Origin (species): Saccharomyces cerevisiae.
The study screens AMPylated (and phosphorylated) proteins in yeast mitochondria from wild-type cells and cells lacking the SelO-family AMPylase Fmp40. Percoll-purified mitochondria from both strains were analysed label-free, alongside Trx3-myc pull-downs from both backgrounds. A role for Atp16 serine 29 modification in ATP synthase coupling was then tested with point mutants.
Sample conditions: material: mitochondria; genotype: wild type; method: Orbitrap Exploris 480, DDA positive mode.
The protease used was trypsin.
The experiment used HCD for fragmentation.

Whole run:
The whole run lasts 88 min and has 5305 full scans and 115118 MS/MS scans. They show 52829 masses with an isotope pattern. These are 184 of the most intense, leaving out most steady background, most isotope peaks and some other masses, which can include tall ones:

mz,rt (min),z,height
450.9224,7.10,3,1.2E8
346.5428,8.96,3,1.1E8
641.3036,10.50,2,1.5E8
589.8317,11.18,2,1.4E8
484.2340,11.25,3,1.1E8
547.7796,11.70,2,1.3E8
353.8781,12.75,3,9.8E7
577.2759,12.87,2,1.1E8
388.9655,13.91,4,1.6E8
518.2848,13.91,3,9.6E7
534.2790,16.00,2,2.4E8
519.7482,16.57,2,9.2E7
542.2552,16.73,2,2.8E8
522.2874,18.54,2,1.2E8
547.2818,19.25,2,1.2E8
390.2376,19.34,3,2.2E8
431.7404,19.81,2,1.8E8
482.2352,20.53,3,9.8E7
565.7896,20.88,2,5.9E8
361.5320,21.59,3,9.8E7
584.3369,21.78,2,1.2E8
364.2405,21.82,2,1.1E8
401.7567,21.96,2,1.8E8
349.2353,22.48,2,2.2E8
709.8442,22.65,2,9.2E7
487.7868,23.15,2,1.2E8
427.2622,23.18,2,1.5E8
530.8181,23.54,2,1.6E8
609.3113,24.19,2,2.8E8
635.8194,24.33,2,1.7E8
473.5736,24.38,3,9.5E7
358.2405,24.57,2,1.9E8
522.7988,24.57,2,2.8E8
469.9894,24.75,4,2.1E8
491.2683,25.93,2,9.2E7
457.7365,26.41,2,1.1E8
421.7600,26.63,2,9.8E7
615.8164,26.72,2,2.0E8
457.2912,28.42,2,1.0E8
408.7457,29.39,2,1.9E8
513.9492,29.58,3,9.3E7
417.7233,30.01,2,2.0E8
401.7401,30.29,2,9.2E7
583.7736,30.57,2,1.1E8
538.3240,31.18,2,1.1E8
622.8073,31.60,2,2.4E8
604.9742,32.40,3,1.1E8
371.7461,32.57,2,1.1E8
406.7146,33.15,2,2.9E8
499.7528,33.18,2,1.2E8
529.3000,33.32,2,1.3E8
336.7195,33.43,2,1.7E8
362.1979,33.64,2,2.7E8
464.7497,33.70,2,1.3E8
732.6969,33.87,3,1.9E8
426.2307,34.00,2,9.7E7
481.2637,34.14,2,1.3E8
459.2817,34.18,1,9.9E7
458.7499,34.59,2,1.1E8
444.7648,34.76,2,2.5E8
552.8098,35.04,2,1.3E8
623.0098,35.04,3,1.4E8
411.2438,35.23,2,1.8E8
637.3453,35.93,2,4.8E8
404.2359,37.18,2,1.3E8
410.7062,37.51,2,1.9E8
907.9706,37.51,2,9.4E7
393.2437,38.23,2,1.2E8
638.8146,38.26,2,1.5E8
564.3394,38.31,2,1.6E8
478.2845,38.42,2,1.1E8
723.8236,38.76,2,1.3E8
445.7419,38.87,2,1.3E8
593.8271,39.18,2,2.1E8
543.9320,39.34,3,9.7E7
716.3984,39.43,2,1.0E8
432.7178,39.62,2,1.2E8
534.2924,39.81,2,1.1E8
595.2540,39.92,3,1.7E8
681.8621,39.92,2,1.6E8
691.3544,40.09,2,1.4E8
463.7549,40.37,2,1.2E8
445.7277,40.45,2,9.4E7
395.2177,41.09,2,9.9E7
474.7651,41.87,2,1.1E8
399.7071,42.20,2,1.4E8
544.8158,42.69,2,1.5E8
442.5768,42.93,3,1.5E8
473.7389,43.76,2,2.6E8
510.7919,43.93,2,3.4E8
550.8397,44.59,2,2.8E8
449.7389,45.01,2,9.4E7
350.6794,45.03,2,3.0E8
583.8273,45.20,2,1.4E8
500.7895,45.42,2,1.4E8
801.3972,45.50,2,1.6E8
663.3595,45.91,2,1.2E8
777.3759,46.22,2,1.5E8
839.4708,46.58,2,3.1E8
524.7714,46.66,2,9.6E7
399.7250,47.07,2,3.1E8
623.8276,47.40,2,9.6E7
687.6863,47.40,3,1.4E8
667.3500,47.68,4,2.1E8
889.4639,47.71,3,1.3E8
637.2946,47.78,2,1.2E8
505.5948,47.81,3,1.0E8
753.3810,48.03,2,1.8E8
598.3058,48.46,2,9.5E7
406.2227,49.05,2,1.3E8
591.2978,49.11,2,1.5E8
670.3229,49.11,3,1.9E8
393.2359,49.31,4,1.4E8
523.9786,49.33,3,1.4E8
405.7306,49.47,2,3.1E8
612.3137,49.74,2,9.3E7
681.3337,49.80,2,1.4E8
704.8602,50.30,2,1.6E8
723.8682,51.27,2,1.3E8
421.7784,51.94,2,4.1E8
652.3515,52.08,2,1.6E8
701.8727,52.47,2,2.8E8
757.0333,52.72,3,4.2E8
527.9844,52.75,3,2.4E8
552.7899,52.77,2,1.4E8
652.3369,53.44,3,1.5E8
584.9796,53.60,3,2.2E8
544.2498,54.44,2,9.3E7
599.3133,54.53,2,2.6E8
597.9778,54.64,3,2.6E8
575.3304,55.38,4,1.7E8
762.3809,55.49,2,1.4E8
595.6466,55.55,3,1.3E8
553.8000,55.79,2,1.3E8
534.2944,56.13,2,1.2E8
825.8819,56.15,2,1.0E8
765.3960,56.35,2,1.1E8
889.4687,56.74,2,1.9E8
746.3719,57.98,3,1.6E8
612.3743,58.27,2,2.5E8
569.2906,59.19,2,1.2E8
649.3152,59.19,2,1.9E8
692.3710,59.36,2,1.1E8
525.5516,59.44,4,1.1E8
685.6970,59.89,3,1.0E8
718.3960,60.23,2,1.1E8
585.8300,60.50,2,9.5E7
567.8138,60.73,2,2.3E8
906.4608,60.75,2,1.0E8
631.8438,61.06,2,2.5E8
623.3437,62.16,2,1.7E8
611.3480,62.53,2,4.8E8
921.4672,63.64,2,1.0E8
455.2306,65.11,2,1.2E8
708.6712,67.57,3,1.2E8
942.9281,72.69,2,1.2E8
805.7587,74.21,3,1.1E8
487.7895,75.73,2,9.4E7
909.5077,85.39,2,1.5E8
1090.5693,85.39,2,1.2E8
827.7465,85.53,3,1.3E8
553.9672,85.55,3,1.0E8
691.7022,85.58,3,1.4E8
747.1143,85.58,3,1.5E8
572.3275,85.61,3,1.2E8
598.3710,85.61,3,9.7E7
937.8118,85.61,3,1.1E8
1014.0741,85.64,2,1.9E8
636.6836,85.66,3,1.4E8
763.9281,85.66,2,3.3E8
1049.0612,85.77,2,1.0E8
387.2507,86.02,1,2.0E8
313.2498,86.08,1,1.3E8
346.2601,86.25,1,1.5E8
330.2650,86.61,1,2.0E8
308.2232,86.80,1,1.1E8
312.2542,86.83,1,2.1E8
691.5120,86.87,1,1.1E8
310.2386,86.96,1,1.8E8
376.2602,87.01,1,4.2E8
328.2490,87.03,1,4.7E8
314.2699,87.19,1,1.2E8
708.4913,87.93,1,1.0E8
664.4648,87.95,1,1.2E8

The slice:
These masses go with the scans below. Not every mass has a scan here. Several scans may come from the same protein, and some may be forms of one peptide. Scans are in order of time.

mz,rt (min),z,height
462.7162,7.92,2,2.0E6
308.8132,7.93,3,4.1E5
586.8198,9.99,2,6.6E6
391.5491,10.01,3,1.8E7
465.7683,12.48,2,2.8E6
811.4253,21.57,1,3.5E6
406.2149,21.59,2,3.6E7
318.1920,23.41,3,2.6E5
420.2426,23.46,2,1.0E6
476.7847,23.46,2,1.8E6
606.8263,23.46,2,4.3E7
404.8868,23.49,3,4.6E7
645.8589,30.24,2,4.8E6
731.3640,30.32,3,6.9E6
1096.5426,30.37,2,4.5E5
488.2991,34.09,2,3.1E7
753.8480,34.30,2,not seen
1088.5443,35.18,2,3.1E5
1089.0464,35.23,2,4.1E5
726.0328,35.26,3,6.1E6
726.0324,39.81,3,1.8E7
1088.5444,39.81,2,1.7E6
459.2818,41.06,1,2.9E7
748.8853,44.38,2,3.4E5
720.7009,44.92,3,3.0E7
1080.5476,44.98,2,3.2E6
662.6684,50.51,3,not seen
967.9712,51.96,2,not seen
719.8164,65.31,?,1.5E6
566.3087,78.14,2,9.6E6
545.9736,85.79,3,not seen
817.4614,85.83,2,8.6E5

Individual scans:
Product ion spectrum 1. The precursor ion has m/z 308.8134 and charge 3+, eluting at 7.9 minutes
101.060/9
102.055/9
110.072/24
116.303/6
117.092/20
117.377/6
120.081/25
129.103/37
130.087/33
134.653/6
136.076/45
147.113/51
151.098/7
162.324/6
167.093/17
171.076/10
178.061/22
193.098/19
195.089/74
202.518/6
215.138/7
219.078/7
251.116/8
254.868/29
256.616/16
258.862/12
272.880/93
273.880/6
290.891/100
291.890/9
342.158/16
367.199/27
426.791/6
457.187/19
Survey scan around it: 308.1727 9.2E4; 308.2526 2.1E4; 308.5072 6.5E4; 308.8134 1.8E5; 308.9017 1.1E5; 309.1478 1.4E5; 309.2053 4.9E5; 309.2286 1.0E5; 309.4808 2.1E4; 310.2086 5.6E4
Peptide: GHFDTGYK
Certainty: confident, 98%
Other possibilities: none close
Fragment ions:
110.072 imm. H
120.081 imm. F
129.103 y1-H2O+
130.087 y1-NH3+
136.076 imm. Y
147.113 y1+
167.093 a2+
195.089 b2+
342.158 b3+
367.199 y3+
457.187 b4+

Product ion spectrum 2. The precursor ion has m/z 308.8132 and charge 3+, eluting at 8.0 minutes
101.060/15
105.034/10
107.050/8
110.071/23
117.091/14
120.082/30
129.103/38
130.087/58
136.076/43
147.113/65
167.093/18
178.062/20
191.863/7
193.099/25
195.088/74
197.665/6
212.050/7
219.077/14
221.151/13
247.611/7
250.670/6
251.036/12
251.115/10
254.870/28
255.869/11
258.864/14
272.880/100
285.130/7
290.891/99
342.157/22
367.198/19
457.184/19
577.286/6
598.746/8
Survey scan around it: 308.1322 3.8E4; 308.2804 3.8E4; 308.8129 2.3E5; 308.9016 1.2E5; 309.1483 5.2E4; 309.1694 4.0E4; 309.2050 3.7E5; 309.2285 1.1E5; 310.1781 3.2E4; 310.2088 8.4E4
The same precursor as scan 1 and at about the same time. Recurring here: that scan's b2+, b3+, b4+, y1+ and y3+.
Peptide: GHFDTGYK
Certainty: confident, 99%
Other possibilities: none close
Fragment ions:
110.071 imm. H
120.082 imm. F
129.103 y1-H2O+
130.087 y1-NH3+
136.076 imm. Y
147.113 y1+
167.093 a2+
195.088 b2+
342.157 b3+
367.198 y3+
457.184 b4+

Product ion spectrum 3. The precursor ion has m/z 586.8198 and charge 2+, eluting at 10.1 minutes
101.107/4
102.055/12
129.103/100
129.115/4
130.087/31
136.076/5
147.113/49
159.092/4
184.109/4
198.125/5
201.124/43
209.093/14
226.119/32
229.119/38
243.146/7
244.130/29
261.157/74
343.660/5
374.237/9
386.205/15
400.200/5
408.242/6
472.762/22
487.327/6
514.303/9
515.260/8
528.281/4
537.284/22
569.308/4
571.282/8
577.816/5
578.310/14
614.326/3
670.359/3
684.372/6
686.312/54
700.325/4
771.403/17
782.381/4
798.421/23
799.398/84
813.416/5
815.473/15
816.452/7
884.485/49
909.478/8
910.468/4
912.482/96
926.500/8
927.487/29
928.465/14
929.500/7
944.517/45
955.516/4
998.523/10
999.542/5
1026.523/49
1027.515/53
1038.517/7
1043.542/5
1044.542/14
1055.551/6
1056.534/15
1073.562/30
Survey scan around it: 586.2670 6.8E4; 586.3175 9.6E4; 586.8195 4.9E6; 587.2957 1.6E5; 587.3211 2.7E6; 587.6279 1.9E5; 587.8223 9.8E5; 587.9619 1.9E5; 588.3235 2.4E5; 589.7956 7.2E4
Peptide: VEEGRDIINK
Certainty: confident, 99%
Other possibilities: none close
Fragment ions:
101.107 imm. K
102.055 imm. E
129.103 y1-H2O+
129.115 imm. R
130.087 y1-NH3+
147.113 y1+
201.124 a2+
229.119 b2+
243.146 y2-H2O+
244.130 y2-NH3+
261.157 y2+
343.660 b6++
374.237 y3+
400.200 b7++
408.242 y7++
472.762 y8++
487.327 y4+
528.281 y9-H2O++
537.284 y9++
571.282 b5+
577.816 precursor-H2O++
578.310 precursor-NH3++
686.312 b6+
771.403 a7+
799.398 b7+
815.473 y7+
884.485 a8+
912.482 b8+
926.500 y8-H2O+
927.487 y8-NH3+
944.517 y8+
998.523 a9+
1026.523 b9+
1055.551 y9-H2O+
1056.534 y9-NH3+
1073.562 y9+

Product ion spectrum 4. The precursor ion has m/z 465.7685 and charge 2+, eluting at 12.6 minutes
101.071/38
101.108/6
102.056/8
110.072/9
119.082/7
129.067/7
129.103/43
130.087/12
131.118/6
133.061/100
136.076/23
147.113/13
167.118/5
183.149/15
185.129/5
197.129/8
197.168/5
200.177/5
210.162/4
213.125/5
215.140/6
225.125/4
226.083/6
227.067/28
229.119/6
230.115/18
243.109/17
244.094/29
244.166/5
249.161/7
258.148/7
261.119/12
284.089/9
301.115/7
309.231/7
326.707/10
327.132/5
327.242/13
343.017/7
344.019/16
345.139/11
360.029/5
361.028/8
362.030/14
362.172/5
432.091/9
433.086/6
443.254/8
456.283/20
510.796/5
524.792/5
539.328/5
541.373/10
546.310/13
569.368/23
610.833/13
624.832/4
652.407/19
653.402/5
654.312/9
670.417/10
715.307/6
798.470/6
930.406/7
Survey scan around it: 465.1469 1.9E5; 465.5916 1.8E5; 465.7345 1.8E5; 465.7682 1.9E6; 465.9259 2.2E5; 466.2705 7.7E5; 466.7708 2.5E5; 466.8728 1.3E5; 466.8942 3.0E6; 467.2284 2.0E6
Peptide: KVVELTQN
Certainty: confident, 99%
Other possibilities: none close
Fragment ions:
101.071 imm. Q
101.108 a1+
102.056 imm. E
133.061 y1+
200.177 a2+
210.162 b2-H2O+
243.109 y2-H2O+
244.094 y2-NH3+
261.119 y2+
309.231 b3-H2O+
326.707 b6-H2O++
327.242 b3+
345.139 y3-NH3+
362.172 y3+
443.254 int VELT
456.283 b4+
541.373 a5+
569.368 b5+
652.407 b6-H2O+
670.417 b6+
798.470 b7+

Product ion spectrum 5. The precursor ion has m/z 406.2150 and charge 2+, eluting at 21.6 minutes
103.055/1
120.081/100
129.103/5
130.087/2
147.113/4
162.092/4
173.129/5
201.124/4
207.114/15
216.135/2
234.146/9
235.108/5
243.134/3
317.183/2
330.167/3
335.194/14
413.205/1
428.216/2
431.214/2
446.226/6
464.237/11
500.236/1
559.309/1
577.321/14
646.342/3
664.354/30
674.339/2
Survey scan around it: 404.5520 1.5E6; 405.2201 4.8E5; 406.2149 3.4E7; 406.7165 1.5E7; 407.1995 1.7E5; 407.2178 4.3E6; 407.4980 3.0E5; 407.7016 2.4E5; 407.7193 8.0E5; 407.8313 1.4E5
Peptide: FSIETSK
Certainty: confident, 99%
Other possibilities: none close
Fragment ions:
120.081 imm. F
129.103 y1-H2O+
130.087 y1-NH3+
147.113 y1+
173.129 int SI-CO
201.124 int SI
207.114 a2+
216.135 y2-H2O+
234.146 y2+
235.108 b2+
243.134 int IE
317.183 y3-H2O+
330.167 int SIE
335.194 y3+
431.214 int SIET
446.226 y4-H2O+
464.237 y4+
559.309 y5-H2O+
577.321 y5+
646.342 y6-H2O+
664.354 y6+

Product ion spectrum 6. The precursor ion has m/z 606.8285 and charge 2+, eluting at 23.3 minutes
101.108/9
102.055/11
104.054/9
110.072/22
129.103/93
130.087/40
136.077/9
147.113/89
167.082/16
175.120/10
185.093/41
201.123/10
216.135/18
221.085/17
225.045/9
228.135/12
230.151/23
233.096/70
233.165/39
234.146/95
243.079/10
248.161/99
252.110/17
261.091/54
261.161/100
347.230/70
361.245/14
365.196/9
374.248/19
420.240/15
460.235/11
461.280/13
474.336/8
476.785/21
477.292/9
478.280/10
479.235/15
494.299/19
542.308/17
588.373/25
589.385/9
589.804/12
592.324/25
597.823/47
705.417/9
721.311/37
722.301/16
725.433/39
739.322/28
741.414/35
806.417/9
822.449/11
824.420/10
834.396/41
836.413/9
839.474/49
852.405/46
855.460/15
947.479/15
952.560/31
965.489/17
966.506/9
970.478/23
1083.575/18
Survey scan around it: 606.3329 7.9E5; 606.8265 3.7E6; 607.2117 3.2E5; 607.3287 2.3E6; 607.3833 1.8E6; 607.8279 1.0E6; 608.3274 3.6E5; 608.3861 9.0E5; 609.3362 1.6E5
Peptide: EMLNHNLITK
Certainty: confident, 99%
Other possibilities: none close
Fragment ions:
101.108 imm. K
102.055 a1+
104.054 imm. M
110.072 imm. H
129.103 y1-H2O+
130.087 y1-NH3+
147.113 y1+
228.135 int LN
230.151 y2-H2O+
233.096 a2+
243.079 b2-H2O+
248.161 y2+
252.110 int NH
261.091 b2+
361.245 y3+
365.196 int LNH
420.240 y7++
476.785 y8++
478.280 int HNLI
479.235 int LNHN
542.308 y9++
588.373 y5+
597.823 precursor-H2O++
721.311 b6-H2O+
722.301 b6-NH3+
725.433 y6+
739.322 b6+
822.449 y7-NH3+
834.396 b7-H2O+
839.474 y7+
852.405 b7+
947.479 b8-H2O+
952.560 y8+
965.489 b8+

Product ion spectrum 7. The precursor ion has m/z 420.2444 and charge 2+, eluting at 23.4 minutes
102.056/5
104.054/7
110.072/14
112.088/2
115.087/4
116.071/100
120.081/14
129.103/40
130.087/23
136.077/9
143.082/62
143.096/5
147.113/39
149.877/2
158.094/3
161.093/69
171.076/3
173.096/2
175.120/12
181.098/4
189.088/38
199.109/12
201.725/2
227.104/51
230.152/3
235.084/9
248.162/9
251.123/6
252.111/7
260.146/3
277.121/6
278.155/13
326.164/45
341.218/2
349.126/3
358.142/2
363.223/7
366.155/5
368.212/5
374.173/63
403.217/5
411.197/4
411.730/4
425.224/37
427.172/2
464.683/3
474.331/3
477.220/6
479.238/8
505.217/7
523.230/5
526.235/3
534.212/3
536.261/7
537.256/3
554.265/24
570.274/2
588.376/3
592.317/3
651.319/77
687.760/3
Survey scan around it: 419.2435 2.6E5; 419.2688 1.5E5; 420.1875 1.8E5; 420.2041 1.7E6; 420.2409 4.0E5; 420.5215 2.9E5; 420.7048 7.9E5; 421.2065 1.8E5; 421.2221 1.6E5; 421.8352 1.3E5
Compared with scan 6, the neutral mass is about 373.17 Da lighter. The two peak together, so the shorter may have broken off the longer in the ion source. Shared peaks include scan 6's y1+, y2+ and y5+. Shifted by that mass: that scan's b6+ to 366.155 (b3+ here), b7+ to 479.238 (b4+ here).
Peptide: NHNLITK
Certainty: confident, 99%
Other possibilities: none close
Fragment ions:
110.072 imm. H
129.103 y1-H2O+
130.087 y1-NH3+
147.113 y1+
230.152 y2-H2O+
235.084 b2-NH3+
248.162 y2+
252.111 b2+
349.126 b3-NH3+
363.223 y6++
366.155 b3+
411.730 precursor-NH3++
474.331 y4+
479.238 b4+
588.376 y5+

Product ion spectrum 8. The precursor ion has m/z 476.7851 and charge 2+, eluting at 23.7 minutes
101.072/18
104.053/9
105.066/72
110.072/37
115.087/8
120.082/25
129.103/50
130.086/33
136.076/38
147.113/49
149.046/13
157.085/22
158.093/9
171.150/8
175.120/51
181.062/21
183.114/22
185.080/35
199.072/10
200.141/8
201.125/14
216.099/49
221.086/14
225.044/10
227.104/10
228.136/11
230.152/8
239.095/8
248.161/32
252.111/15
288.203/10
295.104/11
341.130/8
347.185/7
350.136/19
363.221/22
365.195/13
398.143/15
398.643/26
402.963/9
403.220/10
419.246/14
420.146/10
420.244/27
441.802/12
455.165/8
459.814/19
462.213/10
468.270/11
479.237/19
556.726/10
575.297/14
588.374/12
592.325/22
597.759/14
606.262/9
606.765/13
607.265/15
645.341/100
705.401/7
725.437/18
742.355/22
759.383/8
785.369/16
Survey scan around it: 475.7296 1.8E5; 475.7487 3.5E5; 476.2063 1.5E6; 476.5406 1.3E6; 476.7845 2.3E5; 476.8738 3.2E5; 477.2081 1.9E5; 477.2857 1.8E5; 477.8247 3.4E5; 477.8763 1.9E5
Relative to scan 7, the neutral mass is about 113.08 Da heavier. The two peak together, so the shorter may have broken off the longer in the ion source. Shared peaks include that scan's y1+, y2+, y5+ and y6++. Shifted by that mass: scan 7's b2+ to 365.195 (b3+ here), b3+ to 479.237 (b4+ here), b4+ to 592.325 (b5+ here).
Peptide: LNHNLITK
Certainty: confident, 99%
Other possibilities: none close
Fragment ions:
110.072 imm. H
129.103 y1-H2O+
130.086 y1-NH3+
147.113 y1+
200.141 a2+
228.136 b2+
230.152 y2-H2O+
248.161 y2+
347.185 b3-H2O+
363.221 y6++
365.195 b3+
420.244 y7++
462.213 b4-NH3+
468.270 precursor-NH3++
479.237 b4+
575.297 b5-NH3+
588.374 y5+
592.325 b5+
705.401 b6+
725.437 y6+

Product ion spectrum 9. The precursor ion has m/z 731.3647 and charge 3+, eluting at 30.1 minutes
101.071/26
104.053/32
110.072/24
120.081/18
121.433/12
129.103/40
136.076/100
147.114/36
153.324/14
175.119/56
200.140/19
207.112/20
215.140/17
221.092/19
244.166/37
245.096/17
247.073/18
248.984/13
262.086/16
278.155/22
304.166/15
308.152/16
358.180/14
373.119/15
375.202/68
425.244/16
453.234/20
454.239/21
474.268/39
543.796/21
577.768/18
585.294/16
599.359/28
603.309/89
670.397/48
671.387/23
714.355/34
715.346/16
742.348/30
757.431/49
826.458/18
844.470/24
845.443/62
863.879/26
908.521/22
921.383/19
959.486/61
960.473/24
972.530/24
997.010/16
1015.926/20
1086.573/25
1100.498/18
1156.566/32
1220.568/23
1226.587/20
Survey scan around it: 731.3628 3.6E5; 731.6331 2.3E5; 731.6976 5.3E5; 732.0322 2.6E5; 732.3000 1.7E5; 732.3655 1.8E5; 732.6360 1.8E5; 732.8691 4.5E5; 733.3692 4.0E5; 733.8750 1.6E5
Peptide: KPM[Oxidation]IIASSQGGM[Oxidation]NIEEVAER
Certainty: confident, 99%
Other possibilities: none close
Fragment ions:
101.071 imm. Q
104.053 imm. M
175.119 y1+
245.096 int PM[Oxidation]
262.086 int M[Oxidation]N
304.166 y2+
358.180 y3-NH3+
375.202 y3+
474.268 y4+
543.796 b11++
585.294 y5-H2O+
599.359 b5+
603.309 y5+
670.397 b6+
714.355 y6-H2O+
757.431 b7+
826.458 b8-H2O+
844.470 b8+
845.443 y7+
908.521 b9-CH4SO+
959.486 y8+
972.530 b9+
1086.573 b11+
1156.566 y11-CH4SO+
1220.568 y11+

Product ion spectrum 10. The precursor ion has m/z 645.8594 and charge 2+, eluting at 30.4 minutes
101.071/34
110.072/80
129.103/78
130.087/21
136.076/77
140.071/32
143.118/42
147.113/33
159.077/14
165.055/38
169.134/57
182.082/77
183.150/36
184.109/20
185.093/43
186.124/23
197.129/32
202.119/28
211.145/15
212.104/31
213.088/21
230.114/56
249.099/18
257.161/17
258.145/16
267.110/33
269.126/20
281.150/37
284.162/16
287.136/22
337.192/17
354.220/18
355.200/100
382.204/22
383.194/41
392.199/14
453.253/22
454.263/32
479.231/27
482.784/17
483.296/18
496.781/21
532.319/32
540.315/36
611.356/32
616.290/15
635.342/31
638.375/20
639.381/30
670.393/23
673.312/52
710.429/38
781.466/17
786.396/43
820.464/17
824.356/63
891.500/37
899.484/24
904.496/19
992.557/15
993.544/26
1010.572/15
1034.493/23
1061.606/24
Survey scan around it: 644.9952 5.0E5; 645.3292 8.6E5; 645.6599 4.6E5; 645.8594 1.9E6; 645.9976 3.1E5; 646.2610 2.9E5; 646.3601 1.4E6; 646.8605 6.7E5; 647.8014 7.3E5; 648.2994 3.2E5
Peptide: QTGIAGKPVSAVY
Certainty: confident, 99%
Other possibilities: none close
Fragment ions:
101.071 a1+
136.076 imm. Y
182.082 y1+
202.119 a2+
212.104 b2-H2O+
213.088 b2-NH3+
230.114 b2+
257.161 int AGK
258.145 int VSA
269.126 b3-H2O+
281.150 y2+
284.162 int PVS
287.136 b3+
355.200 int PVSA
383.194 b4-NH3+
496.781 b11-H2O++
635.342 y6+
820.464 y8+
891.500 y9+
992.557 b11-H2O+
993.544 b11-NH3+
1010.572 b11+
1061.606 y11+

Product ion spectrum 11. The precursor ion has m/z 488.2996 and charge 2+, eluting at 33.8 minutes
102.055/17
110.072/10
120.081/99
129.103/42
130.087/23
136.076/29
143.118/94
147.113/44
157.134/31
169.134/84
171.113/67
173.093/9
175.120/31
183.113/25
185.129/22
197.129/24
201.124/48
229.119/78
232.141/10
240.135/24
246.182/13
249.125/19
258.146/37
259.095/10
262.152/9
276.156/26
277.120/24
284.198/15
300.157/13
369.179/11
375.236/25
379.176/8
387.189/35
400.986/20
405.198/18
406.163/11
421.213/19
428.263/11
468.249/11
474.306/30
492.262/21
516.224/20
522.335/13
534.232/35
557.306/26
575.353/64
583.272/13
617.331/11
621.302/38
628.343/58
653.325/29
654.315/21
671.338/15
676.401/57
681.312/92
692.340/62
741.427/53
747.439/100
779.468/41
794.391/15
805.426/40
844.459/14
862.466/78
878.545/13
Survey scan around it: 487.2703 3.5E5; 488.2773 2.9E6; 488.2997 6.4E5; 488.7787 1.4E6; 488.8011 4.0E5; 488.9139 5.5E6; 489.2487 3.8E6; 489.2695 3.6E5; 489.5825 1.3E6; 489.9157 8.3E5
Peptide: PVSAVYIVK
Certainty: fairly confident, 85%
Other possibilities: none close
Fragment ions:
129.103 y1-H2O+
130.087 y1-NH3+
136.076 imm. Y
147.113 y1+
169.134 a2+
197.129 b2+
246.182 y2+
522.335 y4+
617.331 b6+
779.468 y7+
878.545 y8+

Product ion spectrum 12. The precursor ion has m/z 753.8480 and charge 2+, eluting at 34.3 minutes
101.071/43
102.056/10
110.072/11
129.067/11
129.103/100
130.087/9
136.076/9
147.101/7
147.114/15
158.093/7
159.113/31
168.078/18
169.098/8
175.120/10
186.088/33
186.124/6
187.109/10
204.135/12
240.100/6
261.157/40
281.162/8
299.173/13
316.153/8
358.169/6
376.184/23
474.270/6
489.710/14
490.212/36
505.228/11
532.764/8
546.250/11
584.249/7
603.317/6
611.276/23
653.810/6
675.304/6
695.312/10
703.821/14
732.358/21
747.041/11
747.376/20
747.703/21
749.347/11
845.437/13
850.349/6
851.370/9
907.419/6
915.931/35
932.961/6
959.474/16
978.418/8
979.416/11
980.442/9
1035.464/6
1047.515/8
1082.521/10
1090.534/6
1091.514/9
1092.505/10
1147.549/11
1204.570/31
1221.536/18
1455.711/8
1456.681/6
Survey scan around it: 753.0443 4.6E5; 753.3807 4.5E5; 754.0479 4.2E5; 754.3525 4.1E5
Compared with scan 9, the neutral mass is about 685.39 Da lighter. Shared peaks include scan 9's y1+, y4+, y5+, y7+ and y8+.
Peptide: SSQGGMNIEEVAER
Certainty: fairly confident, 90%
Other possibilities: none close
Fragment ions:
101.071 imm. Q
102.056 imm. E
158.093 y1-NH3+
175.120 y1+
358.169 y3-NH3+
474.270 y4+
603.317 y5+
732.358 y6+
845.437 y7+
959.474 y8+
1090.534 y9+
1147.549 y10+
1204.570 y11+

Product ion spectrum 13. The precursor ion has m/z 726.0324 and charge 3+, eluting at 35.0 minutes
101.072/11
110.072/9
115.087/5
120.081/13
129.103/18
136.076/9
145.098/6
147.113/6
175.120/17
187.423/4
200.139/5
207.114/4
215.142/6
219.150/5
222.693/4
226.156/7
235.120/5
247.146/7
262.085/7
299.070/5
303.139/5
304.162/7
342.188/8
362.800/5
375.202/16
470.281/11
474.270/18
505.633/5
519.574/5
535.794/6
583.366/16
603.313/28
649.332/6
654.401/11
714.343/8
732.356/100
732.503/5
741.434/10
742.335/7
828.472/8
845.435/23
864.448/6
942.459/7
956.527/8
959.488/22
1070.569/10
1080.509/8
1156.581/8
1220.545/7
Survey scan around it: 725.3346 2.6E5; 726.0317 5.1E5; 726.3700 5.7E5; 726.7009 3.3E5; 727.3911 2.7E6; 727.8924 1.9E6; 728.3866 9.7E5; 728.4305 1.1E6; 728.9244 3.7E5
Compared with scan 9, this peptide measures about 16.00 Da lighter. Recurring here: that scan's y1+, y2+, y3+, y4+, y5+, y7+ and y8+. Shifted by that mass: that scan's b5+ to 583.366, b6+ to 654.401, b7+ to 741.434, b8+ to 828.472, b9+ to 956.527.
Peptide: KPMIIASSQGGM[Oxidation]NIEEVAER
Certainty: confident, 99%
Other possibilities: none close
Fragment ions:
101.072 imm. Q
175.120 y1+
226.156 b2+
262.085 int M[Oxidation]N
304.162 y2+
342.188 int PMI
375.202 y3+
470.281 b4+
474.270 y4+
535.794 b11++
583.366 b5+
603.313 y5+
654.401 b6+
714.343 y6-H2O+
732.356 y6+
741.434 b7+
828.472 b8+
845.435 y7+
942.459 y8-NH3+
956.527 b9+
959.488 y8+
1070.569 b11+

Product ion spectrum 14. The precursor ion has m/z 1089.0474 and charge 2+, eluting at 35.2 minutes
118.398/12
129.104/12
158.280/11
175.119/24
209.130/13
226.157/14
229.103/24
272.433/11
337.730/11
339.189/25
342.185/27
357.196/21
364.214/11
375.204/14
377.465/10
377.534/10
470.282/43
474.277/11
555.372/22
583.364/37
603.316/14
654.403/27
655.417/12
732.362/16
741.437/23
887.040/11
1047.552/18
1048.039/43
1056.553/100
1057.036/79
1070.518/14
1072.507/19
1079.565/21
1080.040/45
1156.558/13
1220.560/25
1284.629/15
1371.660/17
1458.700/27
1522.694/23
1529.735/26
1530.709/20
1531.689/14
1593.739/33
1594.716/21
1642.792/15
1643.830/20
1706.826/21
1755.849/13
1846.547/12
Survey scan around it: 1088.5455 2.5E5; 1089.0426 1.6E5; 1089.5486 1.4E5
Peptide: KPMIIASSQGGM[Oxidation]NIEEVAER isolated at M+1
Certainty: confident, 98%
Other possibilities: none close
Fragment ions:
175.119 y1+
209.130 b2-NH3+
226.157 b2+
339.189 b3-H2O+
342.185 int PMI
357.196 b3+
375.204 y3+
470.282 b4+
474.277 y4+
555.372 a5+
583.364 b5+
603.316 y5+
654.403 b6+
732.362 y6+
741.437 b7+
1056.553 precursor-CH4SO++
1079.565 precursor-H2O++
1080.040 precursor-NH3++
1220.560 y11+
1284.629 y12-CH4SO+
1371.660 y13-CH4SO+
1458.700 y14-CH4SO+
1522.694 y14+
1529.735 y15-CH4SO+
1593.739 y15+
1706.826 y16+

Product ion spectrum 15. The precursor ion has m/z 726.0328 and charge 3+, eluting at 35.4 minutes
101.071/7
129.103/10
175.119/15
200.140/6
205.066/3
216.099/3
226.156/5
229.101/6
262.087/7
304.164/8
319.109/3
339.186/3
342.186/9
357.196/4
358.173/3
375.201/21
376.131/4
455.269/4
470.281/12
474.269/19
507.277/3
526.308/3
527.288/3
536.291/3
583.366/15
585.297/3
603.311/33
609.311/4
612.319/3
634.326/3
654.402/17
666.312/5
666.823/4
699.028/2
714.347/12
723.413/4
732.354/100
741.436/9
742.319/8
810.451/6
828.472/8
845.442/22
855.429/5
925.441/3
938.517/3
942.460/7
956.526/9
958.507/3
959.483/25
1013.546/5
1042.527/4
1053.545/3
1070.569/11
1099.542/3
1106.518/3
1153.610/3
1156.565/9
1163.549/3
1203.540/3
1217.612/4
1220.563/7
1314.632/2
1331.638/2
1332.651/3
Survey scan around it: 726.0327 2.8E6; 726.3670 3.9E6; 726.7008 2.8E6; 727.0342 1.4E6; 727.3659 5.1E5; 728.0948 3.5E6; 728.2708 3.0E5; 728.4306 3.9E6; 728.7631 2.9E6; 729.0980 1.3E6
The same precursor as scan 13 and at about the same time. Recurring here: that scan's y1+, y2+, y3+, y4+, y5+, y6+, y7+ and y8+.
Peptide: KPMIIASSQGGM[Oxidation]NIEEVAER
Certainty: confident, 99%
Other possibilities: none close
Fragment ions:
101.071 imm. Q
175.119 y1+
205.066 int GM[Oxidation]
216.099 int SQ
226.156 b2+
229.101 int PM
262.087 int M[Oxidation]N
304.164 y2+
319.109 int GM[Oxidation]N
339.186 b3-H2O+
342.186 int PMI
357.196 b3+
358.173 y3-NH3+
375.201 y3+
376.131 int GGM[Oxidation]N
455.269 int PMII
470.281 b4+
474.269 y4+
507.277 b10++
526.308 int PMIIA
583.366 b5+
585.297 y5-H2O+
603.311 y5+
609.311 b12++
654.402 b6+
714.347 y6-H2O+
732.354 y6+
741.436 b7+
810.451 b8-H2O+
828.472 b8+
845.442 y7+
938.517 b9-H2O+
942.460 y8-NH3+
956.526 b9+
959.483 y8+
1013.546 b10+
1053.545 b11-NH3+
1070.569 b11+
1099.542 y10-CH4SO+
1106.518 y9+
1153.610 b12-CH4SO+
1156.565 y11-CH4SO+
1163.549 y10+
1203.540 y11-NH3+
1217.612 b12+
1220.563 y11+
1314.632 b13-NH3+
1331.638 b13+
1332.651 b13+ iso1

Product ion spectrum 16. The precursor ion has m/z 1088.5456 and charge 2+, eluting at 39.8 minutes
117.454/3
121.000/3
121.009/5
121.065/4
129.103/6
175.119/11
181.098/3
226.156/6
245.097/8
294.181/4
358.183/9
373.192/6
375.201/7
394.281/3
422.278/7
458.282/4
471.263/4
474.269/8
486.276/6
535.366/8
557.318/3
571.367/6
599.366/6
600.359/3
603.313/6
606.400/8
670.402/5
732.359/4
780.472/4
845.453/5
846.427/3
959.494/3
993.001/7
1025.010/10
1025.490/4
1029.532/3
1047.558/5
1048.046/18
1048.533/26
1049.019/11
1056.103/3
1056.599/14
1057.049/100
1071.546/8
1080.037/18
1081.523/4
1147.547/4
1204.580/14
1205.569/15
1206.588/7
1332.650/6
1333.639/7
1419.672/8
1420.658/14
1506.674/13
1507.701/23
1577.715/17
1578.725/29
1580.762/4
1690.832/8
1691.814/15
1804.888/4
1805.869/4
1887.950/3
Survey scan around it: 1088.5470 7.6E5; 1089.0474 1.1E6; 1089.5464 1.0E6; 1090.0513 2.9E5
The same neutral mass as scan 15, at another charge, but 4 min later. A modification may sit on another residue here, which would move the fragments between the two sites. Recurring here: that scan's b2+, y1+, y3+, y4+, y5+, y6+, y7+ and y8+.
Peptide: KPM[Oxidation]IIASSQGGMNIEEVAER
Certainty: confident, 99%
Other possibilities: none close
Fragment ions:
175.119 y1+
226.156 b2+
358.183 int PM[Oxidation]I
373.192 b3+
375.201 y3+
422.278 b4-CH4SO+
458.282 a4+
471.263 int PM[Oxidation]II
474.269 y4+
486.276 b4+
535.366 b5-CH4SO+
571.367 a5+
599.366 b5+
603.313 y5+
606.400 b6-CH4SO+
670.402 b6+
732.359 y6+
845.453 y7+
959.494 y8+
1029.532 b10+
1080.037 precursor-NH3++
1147.547 y10+
1204.580 y11+
1332.650 y12+
1419.672 y13+
1506.674 y14+
1577.715 y15+
1578.725 y15+ iso1
1690.832 y16+

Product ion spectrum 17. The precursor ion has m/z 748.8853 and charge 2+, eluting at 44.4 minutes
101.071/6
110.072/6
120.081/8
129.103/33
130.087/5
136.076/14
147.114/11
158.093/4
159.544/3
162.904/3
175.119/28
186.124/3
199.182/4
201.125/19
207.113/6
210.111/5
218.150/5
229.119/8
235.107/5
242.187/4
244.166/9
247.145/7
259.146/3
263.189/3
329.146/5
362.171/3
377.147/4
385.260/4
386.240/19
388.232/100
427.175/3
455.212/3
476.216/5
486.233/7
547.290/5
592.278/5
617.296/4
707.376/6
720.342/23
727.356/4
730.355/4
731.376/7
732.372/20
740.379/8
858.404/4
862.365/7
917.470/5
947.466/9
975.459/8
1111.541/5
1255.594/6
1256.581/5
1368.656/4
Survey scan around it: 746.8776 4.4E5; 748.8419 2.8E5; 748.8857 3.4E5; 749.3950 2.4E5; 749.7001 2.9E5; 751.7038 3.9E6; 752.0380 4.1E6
Peptide: KIYSFDELDPAAK
Certainty: confident, 99%
Other possibilities: none close
Fragment ions:
120.081 imm. F
129.103 y1-H2O+
130.087 y1-NH3+
136.076 imm. Y
147.114 y1+
201.125 y2-NH3+
218.150 y2+
242.187 b2+
386.240 y4+
455.212 int ELDP
740.379 precursor-NH3++
858.404 y8+
1111.541 b9+
1255.594 y11+
1368.656 y12+

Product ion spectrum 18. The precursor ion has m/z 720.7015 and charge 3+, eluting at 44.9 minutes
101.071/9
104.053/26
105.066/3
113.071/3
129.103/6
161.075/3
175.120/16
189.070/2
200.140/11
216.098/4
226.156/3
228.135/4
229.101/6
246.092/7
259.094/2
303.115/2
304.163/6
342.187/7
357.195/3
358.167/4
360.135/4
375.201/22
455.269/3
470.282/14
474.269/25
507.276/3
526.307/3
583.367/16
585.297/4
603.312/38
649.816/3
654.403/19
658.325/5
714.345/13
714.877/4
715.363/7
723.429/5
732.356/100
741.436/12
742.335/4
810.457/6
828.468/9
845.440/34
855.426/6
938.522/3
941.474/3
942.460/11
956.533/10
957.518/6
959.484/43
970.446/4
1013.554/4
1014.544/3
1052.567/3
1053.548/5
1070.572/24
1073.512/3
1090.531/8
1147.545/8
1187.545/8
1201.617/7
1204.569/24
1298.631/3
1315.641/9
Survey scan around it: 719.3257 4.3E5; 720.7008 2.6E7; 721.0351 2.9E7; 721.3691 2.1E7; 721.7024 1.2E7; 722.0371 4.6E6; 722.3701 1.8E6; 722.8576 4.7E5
Relative to scan 13, the neutral mass is about 15.99 Da lighter. Shared peaks include scan 13's y1+, y2+, y3+, y4+, y5+, y6+, y7+ and y8+.
Peptide: KPMIIASSQGGMNIEEVAER
Certainty: confident, 99%
Other possibilities: none close
Fragment ions:
101.071 imm. Q
104.053 imm. M
105.066 b2-NH3++
161.075 int GM-CO
175.120 y1+
189.070 int GM
200.140 int NI-CO
216.098 int SQ
226.156 b2+
228.135 int NI
229.101 int PM
246.092 int MN
259.094 int EE
303.115 int GMN
304.163 y2+
342.187 int PMI
357.195 b3+
360.135 int GGMN
375.201 y3+
455.269 int PMII
470.282 b4+
474.269 y4+
507.276 b10++
526.307 int PMIIA
583.367 b5+
585.297 y5-H2O+
603.312 y5+
649.816 b13-NH3++
654.403 b6+
714.345 y6-H2O+
714.877 b14++
723.429 b7-H2O+
732.356 y6+
741.436 b7+
810.457 b8-H2O+
828.468 b8+
845.440 y7+
938.522 b9-H2O+
941.474 y8-H2O+
942.460 y8-NH3+
956.533 b9+
959.484 y8+
1013.554 b10+
1052.567 b11-H2O+
1053.548 b11-NH3+
1070.572 b11+
1090.531 y9+
1147.545 y10+
1187.545 y11-NH3+
1201.617 b12+
1204.569 y11+
1298.631 b13-NH3+

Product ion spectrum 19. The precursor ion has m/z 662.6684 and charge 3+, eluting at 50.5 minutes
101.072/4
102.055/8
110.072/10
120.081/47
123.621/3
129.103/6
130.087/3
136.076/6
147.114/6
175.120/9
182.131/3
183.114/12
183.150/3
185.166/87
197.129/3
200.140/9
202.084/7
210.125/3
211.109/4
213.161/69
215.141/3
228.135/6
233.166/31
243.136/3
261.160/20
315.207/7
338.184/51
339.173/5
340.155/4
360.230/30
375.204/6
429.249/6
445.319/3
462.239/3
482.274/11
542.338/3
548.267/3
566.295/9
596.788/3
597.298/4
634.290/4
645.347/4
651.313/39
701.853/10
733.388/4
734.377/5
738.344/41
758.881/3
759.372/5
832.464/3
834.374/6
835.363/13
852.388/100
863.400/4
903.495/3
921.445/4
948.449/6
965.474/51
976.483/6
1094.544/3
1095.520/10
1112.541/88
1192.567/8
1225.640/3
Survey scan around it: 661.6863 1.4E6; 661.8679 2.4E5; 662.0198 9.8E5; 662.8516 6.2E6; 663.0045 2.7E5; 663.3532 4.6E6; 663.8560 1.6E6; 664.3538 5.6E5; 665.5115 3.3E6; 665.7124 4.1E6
Peptide: QVEINPLSEIEHDPTHK
Certainty: fairly confident, 90%
Other possibilities: none close
Fragment ions:
101.072 a1+
102.055 imm. E
110.072 imm. H
129.103 y1-H2O+
130.087 y1-NH3+
147.114 y1+
200.140 a2+
210.125 b2-H2O+
211.109 b2-NH3+
228.135 b2+
339.173 b3-H2O+
340.155 b3-NH3+
482.274 y4+
566.295 b5-H2O+
596.788 y10++
597.298 y5+
701.853 y12++
758.881 y13++
863.400 y7+
976.483 y8+
1192.567 y10+

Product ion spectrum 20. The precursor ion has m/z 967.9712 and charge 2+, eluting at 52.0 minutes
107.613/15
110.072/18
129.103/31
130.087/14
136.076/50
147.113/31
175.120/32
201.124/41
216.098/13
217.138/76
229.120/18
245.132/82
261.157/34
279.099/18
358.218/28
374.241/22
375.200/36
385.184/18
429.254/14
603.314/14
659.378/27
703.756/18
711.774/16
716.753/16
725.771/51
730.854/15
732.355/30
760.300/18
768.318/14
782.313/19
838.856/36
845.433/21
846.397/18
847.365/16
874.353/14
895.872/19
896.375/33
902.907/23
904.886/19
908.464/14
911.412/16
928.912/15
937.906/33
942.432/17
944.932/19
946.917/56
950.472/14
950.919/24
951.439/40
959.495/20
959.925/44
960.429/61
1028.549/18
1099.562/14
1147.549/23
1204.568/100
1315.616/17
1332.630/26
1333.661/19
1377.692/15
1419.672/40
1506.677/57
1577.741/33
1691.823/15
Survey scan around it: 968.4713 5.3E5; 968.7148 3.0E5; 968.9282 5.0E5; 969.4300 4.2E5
Against scan 18, the neutral mass is about 225.15 Da lighter. Recurring here: scan 18's y1+, y3+, y6+, y8+, y10+ and y11+. Shifted by that mass: that scan's b4+ to 245.132 (b2+ here), b5+ to 358.218 (b3+ here), b6+ to 429.254 (b4+ here), b8+ to 603.314 (b6+ here), b11+ to 845.433 (b9+ here).
Peptide: MIIASSQGGMNIEEVAER
Certainty: confident, 99%
Other possibilities: none close
Fragment ions:
175.120 y1+
217.138 a2+
245.132 b2+
358.218 b3+
375.200 y3+
429.254 b4+
603.314 b6+
732.355 y6+
845.433 b9+
959.495 y8+
1147.549 y10+
1204.568 y11+
1315.616 b13-NH3+
1332.630 b13+
1419.672 y13+
1506.677 y14+
1577.741 y15+

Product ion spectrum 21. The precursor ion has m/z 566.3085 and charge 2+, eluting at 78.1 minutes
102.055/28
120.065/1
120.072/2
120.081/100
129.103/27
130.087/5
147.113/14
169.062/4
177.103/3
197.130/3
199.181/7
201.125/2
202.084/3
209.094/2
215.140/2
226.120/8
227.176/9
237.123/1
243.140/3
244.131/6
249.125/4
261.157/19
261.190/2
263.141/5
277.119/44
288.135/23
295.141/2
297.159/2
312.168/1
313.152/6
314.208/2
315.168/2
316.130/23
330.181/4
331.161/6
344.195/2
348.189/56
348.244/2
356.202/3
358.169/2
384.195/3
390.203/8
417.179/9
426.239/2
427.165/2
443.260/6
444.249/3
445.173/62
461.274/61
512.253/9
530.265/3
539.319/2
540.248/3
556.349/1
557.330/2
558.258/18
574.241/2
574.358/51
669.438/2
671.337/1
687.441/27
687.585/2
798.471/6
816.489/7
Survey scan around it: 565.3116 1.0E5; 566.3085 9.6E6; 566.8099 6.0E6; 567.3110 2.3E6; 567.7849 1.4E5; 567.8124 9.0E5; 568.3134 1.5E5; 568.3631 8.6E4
Peptide: [Gln->pyro-Glu]-QGFELILSNK
Certainty: confident, 99%
Other possibilities: none close
Fragment ions:
102.055 imm. E
120.081 imm. F
129.103 y1-H2O+
130.087 y1-NH3+
147.113 y1+
169.062 b2+
199.181 int LI-CO
201.125 int LS
202.084 int SN
227.176 int LI
244.131 y2-NH3+
249.125 int FE-CO
261.157 y2+
277.119 int FE
288.135 a3+
297.159 int LSN-H2O
314.208 int ILS
315.168 int LSN
316.130 b3+
330.181 y3-H2O+
331.161 y3-NH3+
348.189 y3+
390.203 int FEL
417.179 a4+
427.165 b4-H2O+
443.260 y4-H2O+
444.249 y4-NH3+
445.173 b4+
461.274 y4+
530.265 a5+
540.248 b5-H2O+
556.349 y5-H2O+
557.330 y5-NH3+
558.258 b5+
574.358 y5+
669.438 y6-H2O+
671.337 b6+
687.441 y6+
798.471 y7-H2O+
816.489 y7+

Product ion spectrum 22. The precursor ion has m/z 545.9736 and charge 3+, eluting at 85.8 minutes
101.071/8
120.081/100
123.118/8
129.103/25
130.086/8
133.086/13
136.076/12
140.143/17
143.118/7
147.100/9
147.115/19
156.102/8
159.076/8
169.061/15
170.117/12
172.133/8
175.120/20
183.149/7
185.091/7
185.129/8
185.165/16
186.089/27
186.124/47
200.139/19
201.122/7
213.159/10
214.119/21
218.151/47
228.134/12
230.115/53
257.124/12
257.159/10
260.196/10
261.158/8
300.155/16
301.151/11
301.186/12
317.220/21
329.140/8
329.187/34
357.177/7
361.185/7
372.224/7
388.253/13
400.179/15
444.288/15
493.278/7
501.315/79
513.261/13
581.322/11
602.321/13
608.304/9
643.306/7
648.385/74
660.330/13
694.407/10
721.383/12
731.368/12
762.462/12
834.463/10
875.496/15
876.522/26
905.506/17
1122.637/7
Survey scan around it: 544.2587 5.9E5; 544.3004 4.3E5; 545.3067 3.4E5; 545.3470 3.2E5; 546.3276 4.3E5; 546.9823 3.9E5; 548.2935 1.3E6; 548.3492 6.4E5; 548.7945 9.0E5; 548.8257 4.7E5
Peptide: NVDAIFVNIFGGIVR isolated at M+2
Certainty: leaning, 65%
Other possibilities: NVDAIFVN[Deamidated]IFGGIVR isolated at M+1 [doubtful, 25%]
The 1 Da shift has two readings: isotope or deamidation.
Fragment ions for the first candidate:
120.081 imm. F
175.120 y1+
186.124 a2+
214.119 b2+
228.134 int GGI
257.159 y2-NH3+
300.155 int DAI
301.151 a3+
329.140 b3+
361.185 int FVN
400.179 b4+
444.288 y4+
501.315 y5+
513.261 b5+
643.306 b6-NH3+
648.385 y6+
660.330 b6+
875.496 y8+

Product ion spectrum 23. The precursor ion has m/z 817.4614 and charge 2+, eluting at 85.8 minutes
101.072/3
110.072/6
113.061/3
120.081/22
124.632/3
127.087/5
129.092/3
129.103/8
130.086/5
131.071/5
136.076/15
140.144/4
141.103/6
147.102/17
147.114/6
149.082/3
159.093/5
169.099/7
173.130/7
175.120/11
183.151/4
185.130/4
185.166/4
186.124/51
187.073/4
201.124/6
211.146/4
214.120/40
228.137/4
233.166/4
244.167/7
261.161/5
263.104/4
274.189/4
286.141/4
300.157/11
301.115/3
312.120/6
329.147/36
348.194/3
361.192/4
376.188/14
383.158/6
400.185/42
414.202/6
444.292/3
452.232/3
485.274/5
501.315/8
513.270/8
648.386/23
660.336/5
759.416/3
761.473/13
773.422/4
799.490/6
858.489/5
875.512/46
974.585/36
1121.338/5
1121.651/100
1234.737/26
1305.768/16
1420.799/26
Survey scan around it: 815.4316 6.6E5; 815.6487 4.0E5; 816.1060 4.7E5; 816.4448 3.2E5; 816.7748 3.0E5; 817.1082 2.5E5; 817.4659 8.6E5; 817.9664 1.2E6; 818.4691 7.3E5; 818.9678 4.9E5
Peptide: NVDAIFVNIFGGIVR
Certainty: confident, 99%
Other possibilities: none close
Fragment ions:
120.081 imm. F
175.120 y1+
185.130 int AI
186.124 a2+
187.073 int DA
214.120 b2+
228.137 int NI
233.166 int IF-CO
261.161 int IF
274.189 y2+
286.141 int VDA
300.157 int DAI
312.120 b3-NH3+
329.147 b3+
361.192 int FVN
383.158 b4-NH3+
400.185 b4+
444.292 y4+
485.274 a5+
501.315 y5+
513.270 b5+
648.386 y6+
660.336 b6+
759.416 b7+
761.473 y7+
858.489 y8-NH3+
875.512 y8+
974.585 y9+
1121.651 y10+
1234.737 y11+
1305.768 y12+
1420.799 y13+

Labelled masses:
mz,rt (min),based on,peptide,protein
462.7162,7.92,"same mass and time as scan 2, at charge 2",GHFDTGYK,LSC2
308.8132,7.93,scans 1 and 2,GHFDTGYK,LSC2
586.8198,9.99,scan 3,VEEGRDIINK,LSC2
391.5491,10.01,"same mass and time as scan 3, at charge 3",VEEGRDIINK,LSC2
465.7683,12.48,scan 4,KVVELTQN,LSC2
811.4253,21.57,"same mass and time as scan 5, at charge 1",FSIETSK,LSC2
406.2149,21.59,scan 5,FSIETSK,LSC2
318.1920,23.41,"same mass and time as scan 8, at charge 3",LNHNLITK,LSC2
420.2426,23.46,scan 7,NHNLITK,LSC2
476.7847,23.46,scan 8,LNHNLITK,LSC2
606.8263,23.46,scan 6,EMLNHNLITK,LSC2
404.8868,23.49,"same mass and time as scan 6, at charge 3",EMLNHNLITK,LSC2
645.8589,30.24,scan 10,QTGIAGKPVSAVY,LSC2
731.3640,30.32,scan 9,KPM[Oxidation]IIASSQGGM[Oxidation]NIEEVAER,LSC2
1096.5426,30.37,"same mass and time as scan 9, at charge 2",KPM[Oxidation]IIASSQGGM[Oxidation]NIEEVAER,LSC2
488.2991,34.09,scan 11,PVSAVYIVK,LSC2
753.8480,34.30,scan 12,SSQGGMNIEEVAER,LSC2
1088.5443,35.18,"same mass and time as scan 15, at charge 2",KPMIIASSQGGM[Oxidation]NIEEVAER,LSC2
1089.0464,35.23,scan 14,KPMIIASSQGGM[Oxidation]NIEEVAER isolated at M+1,LSC2
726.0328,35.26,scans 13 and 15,KPMIIASSQGGM[Oxidation]NIEEVAER,LSC2
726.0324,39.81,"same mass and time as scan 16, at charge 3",KPM[Oxidation]IIASSQGGMNIEEVAER,LSC2
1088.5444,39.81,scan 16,KPM[Oxidation]IIASSQGGMNIEEVAER,LSC2
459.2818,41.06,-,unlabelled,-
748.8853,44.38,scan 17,KIYSFDELDPAAK,LSC2
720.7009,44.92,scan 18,KPMIIASSQGGMNIEEVAER,LSC2
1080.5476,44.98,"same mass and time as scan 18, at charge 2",KPMIIASSQGGMNIEEVAER,LSC2
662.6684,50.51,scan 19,QVEINPLSEIEHDPTHK,LSC2
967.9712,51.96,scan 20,MIIASSQGGMNIEEVAER,LSC2
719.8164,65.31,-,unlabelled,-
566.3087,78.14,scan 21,[Gln->pyro-Glu]-QGFELILSNK,LSC2
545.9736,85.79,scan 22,NVDAIFVNIFGGIVR isolated at M+2 (uncertain),LSC2
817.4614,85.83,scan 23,NVDAIFVNIFGGIVR,LSC2

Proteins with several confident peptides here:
- Scans 1, 2, 3, 4, 5, 6, 7, 8, 9, 10, 11, 12, 13, 14, 15, 16, 17, 18, 19, 20, 21, 22 and 23: 16 peptides of Succinate--CoA ligase [ADP-forming] subunit beta, mitochondrial (LSC2, P53312). These scans cover residues 87-94, 112-137, 157-176, 184-190, 232-248, 340-364, 394-403 and 407-427 of its 427 residues.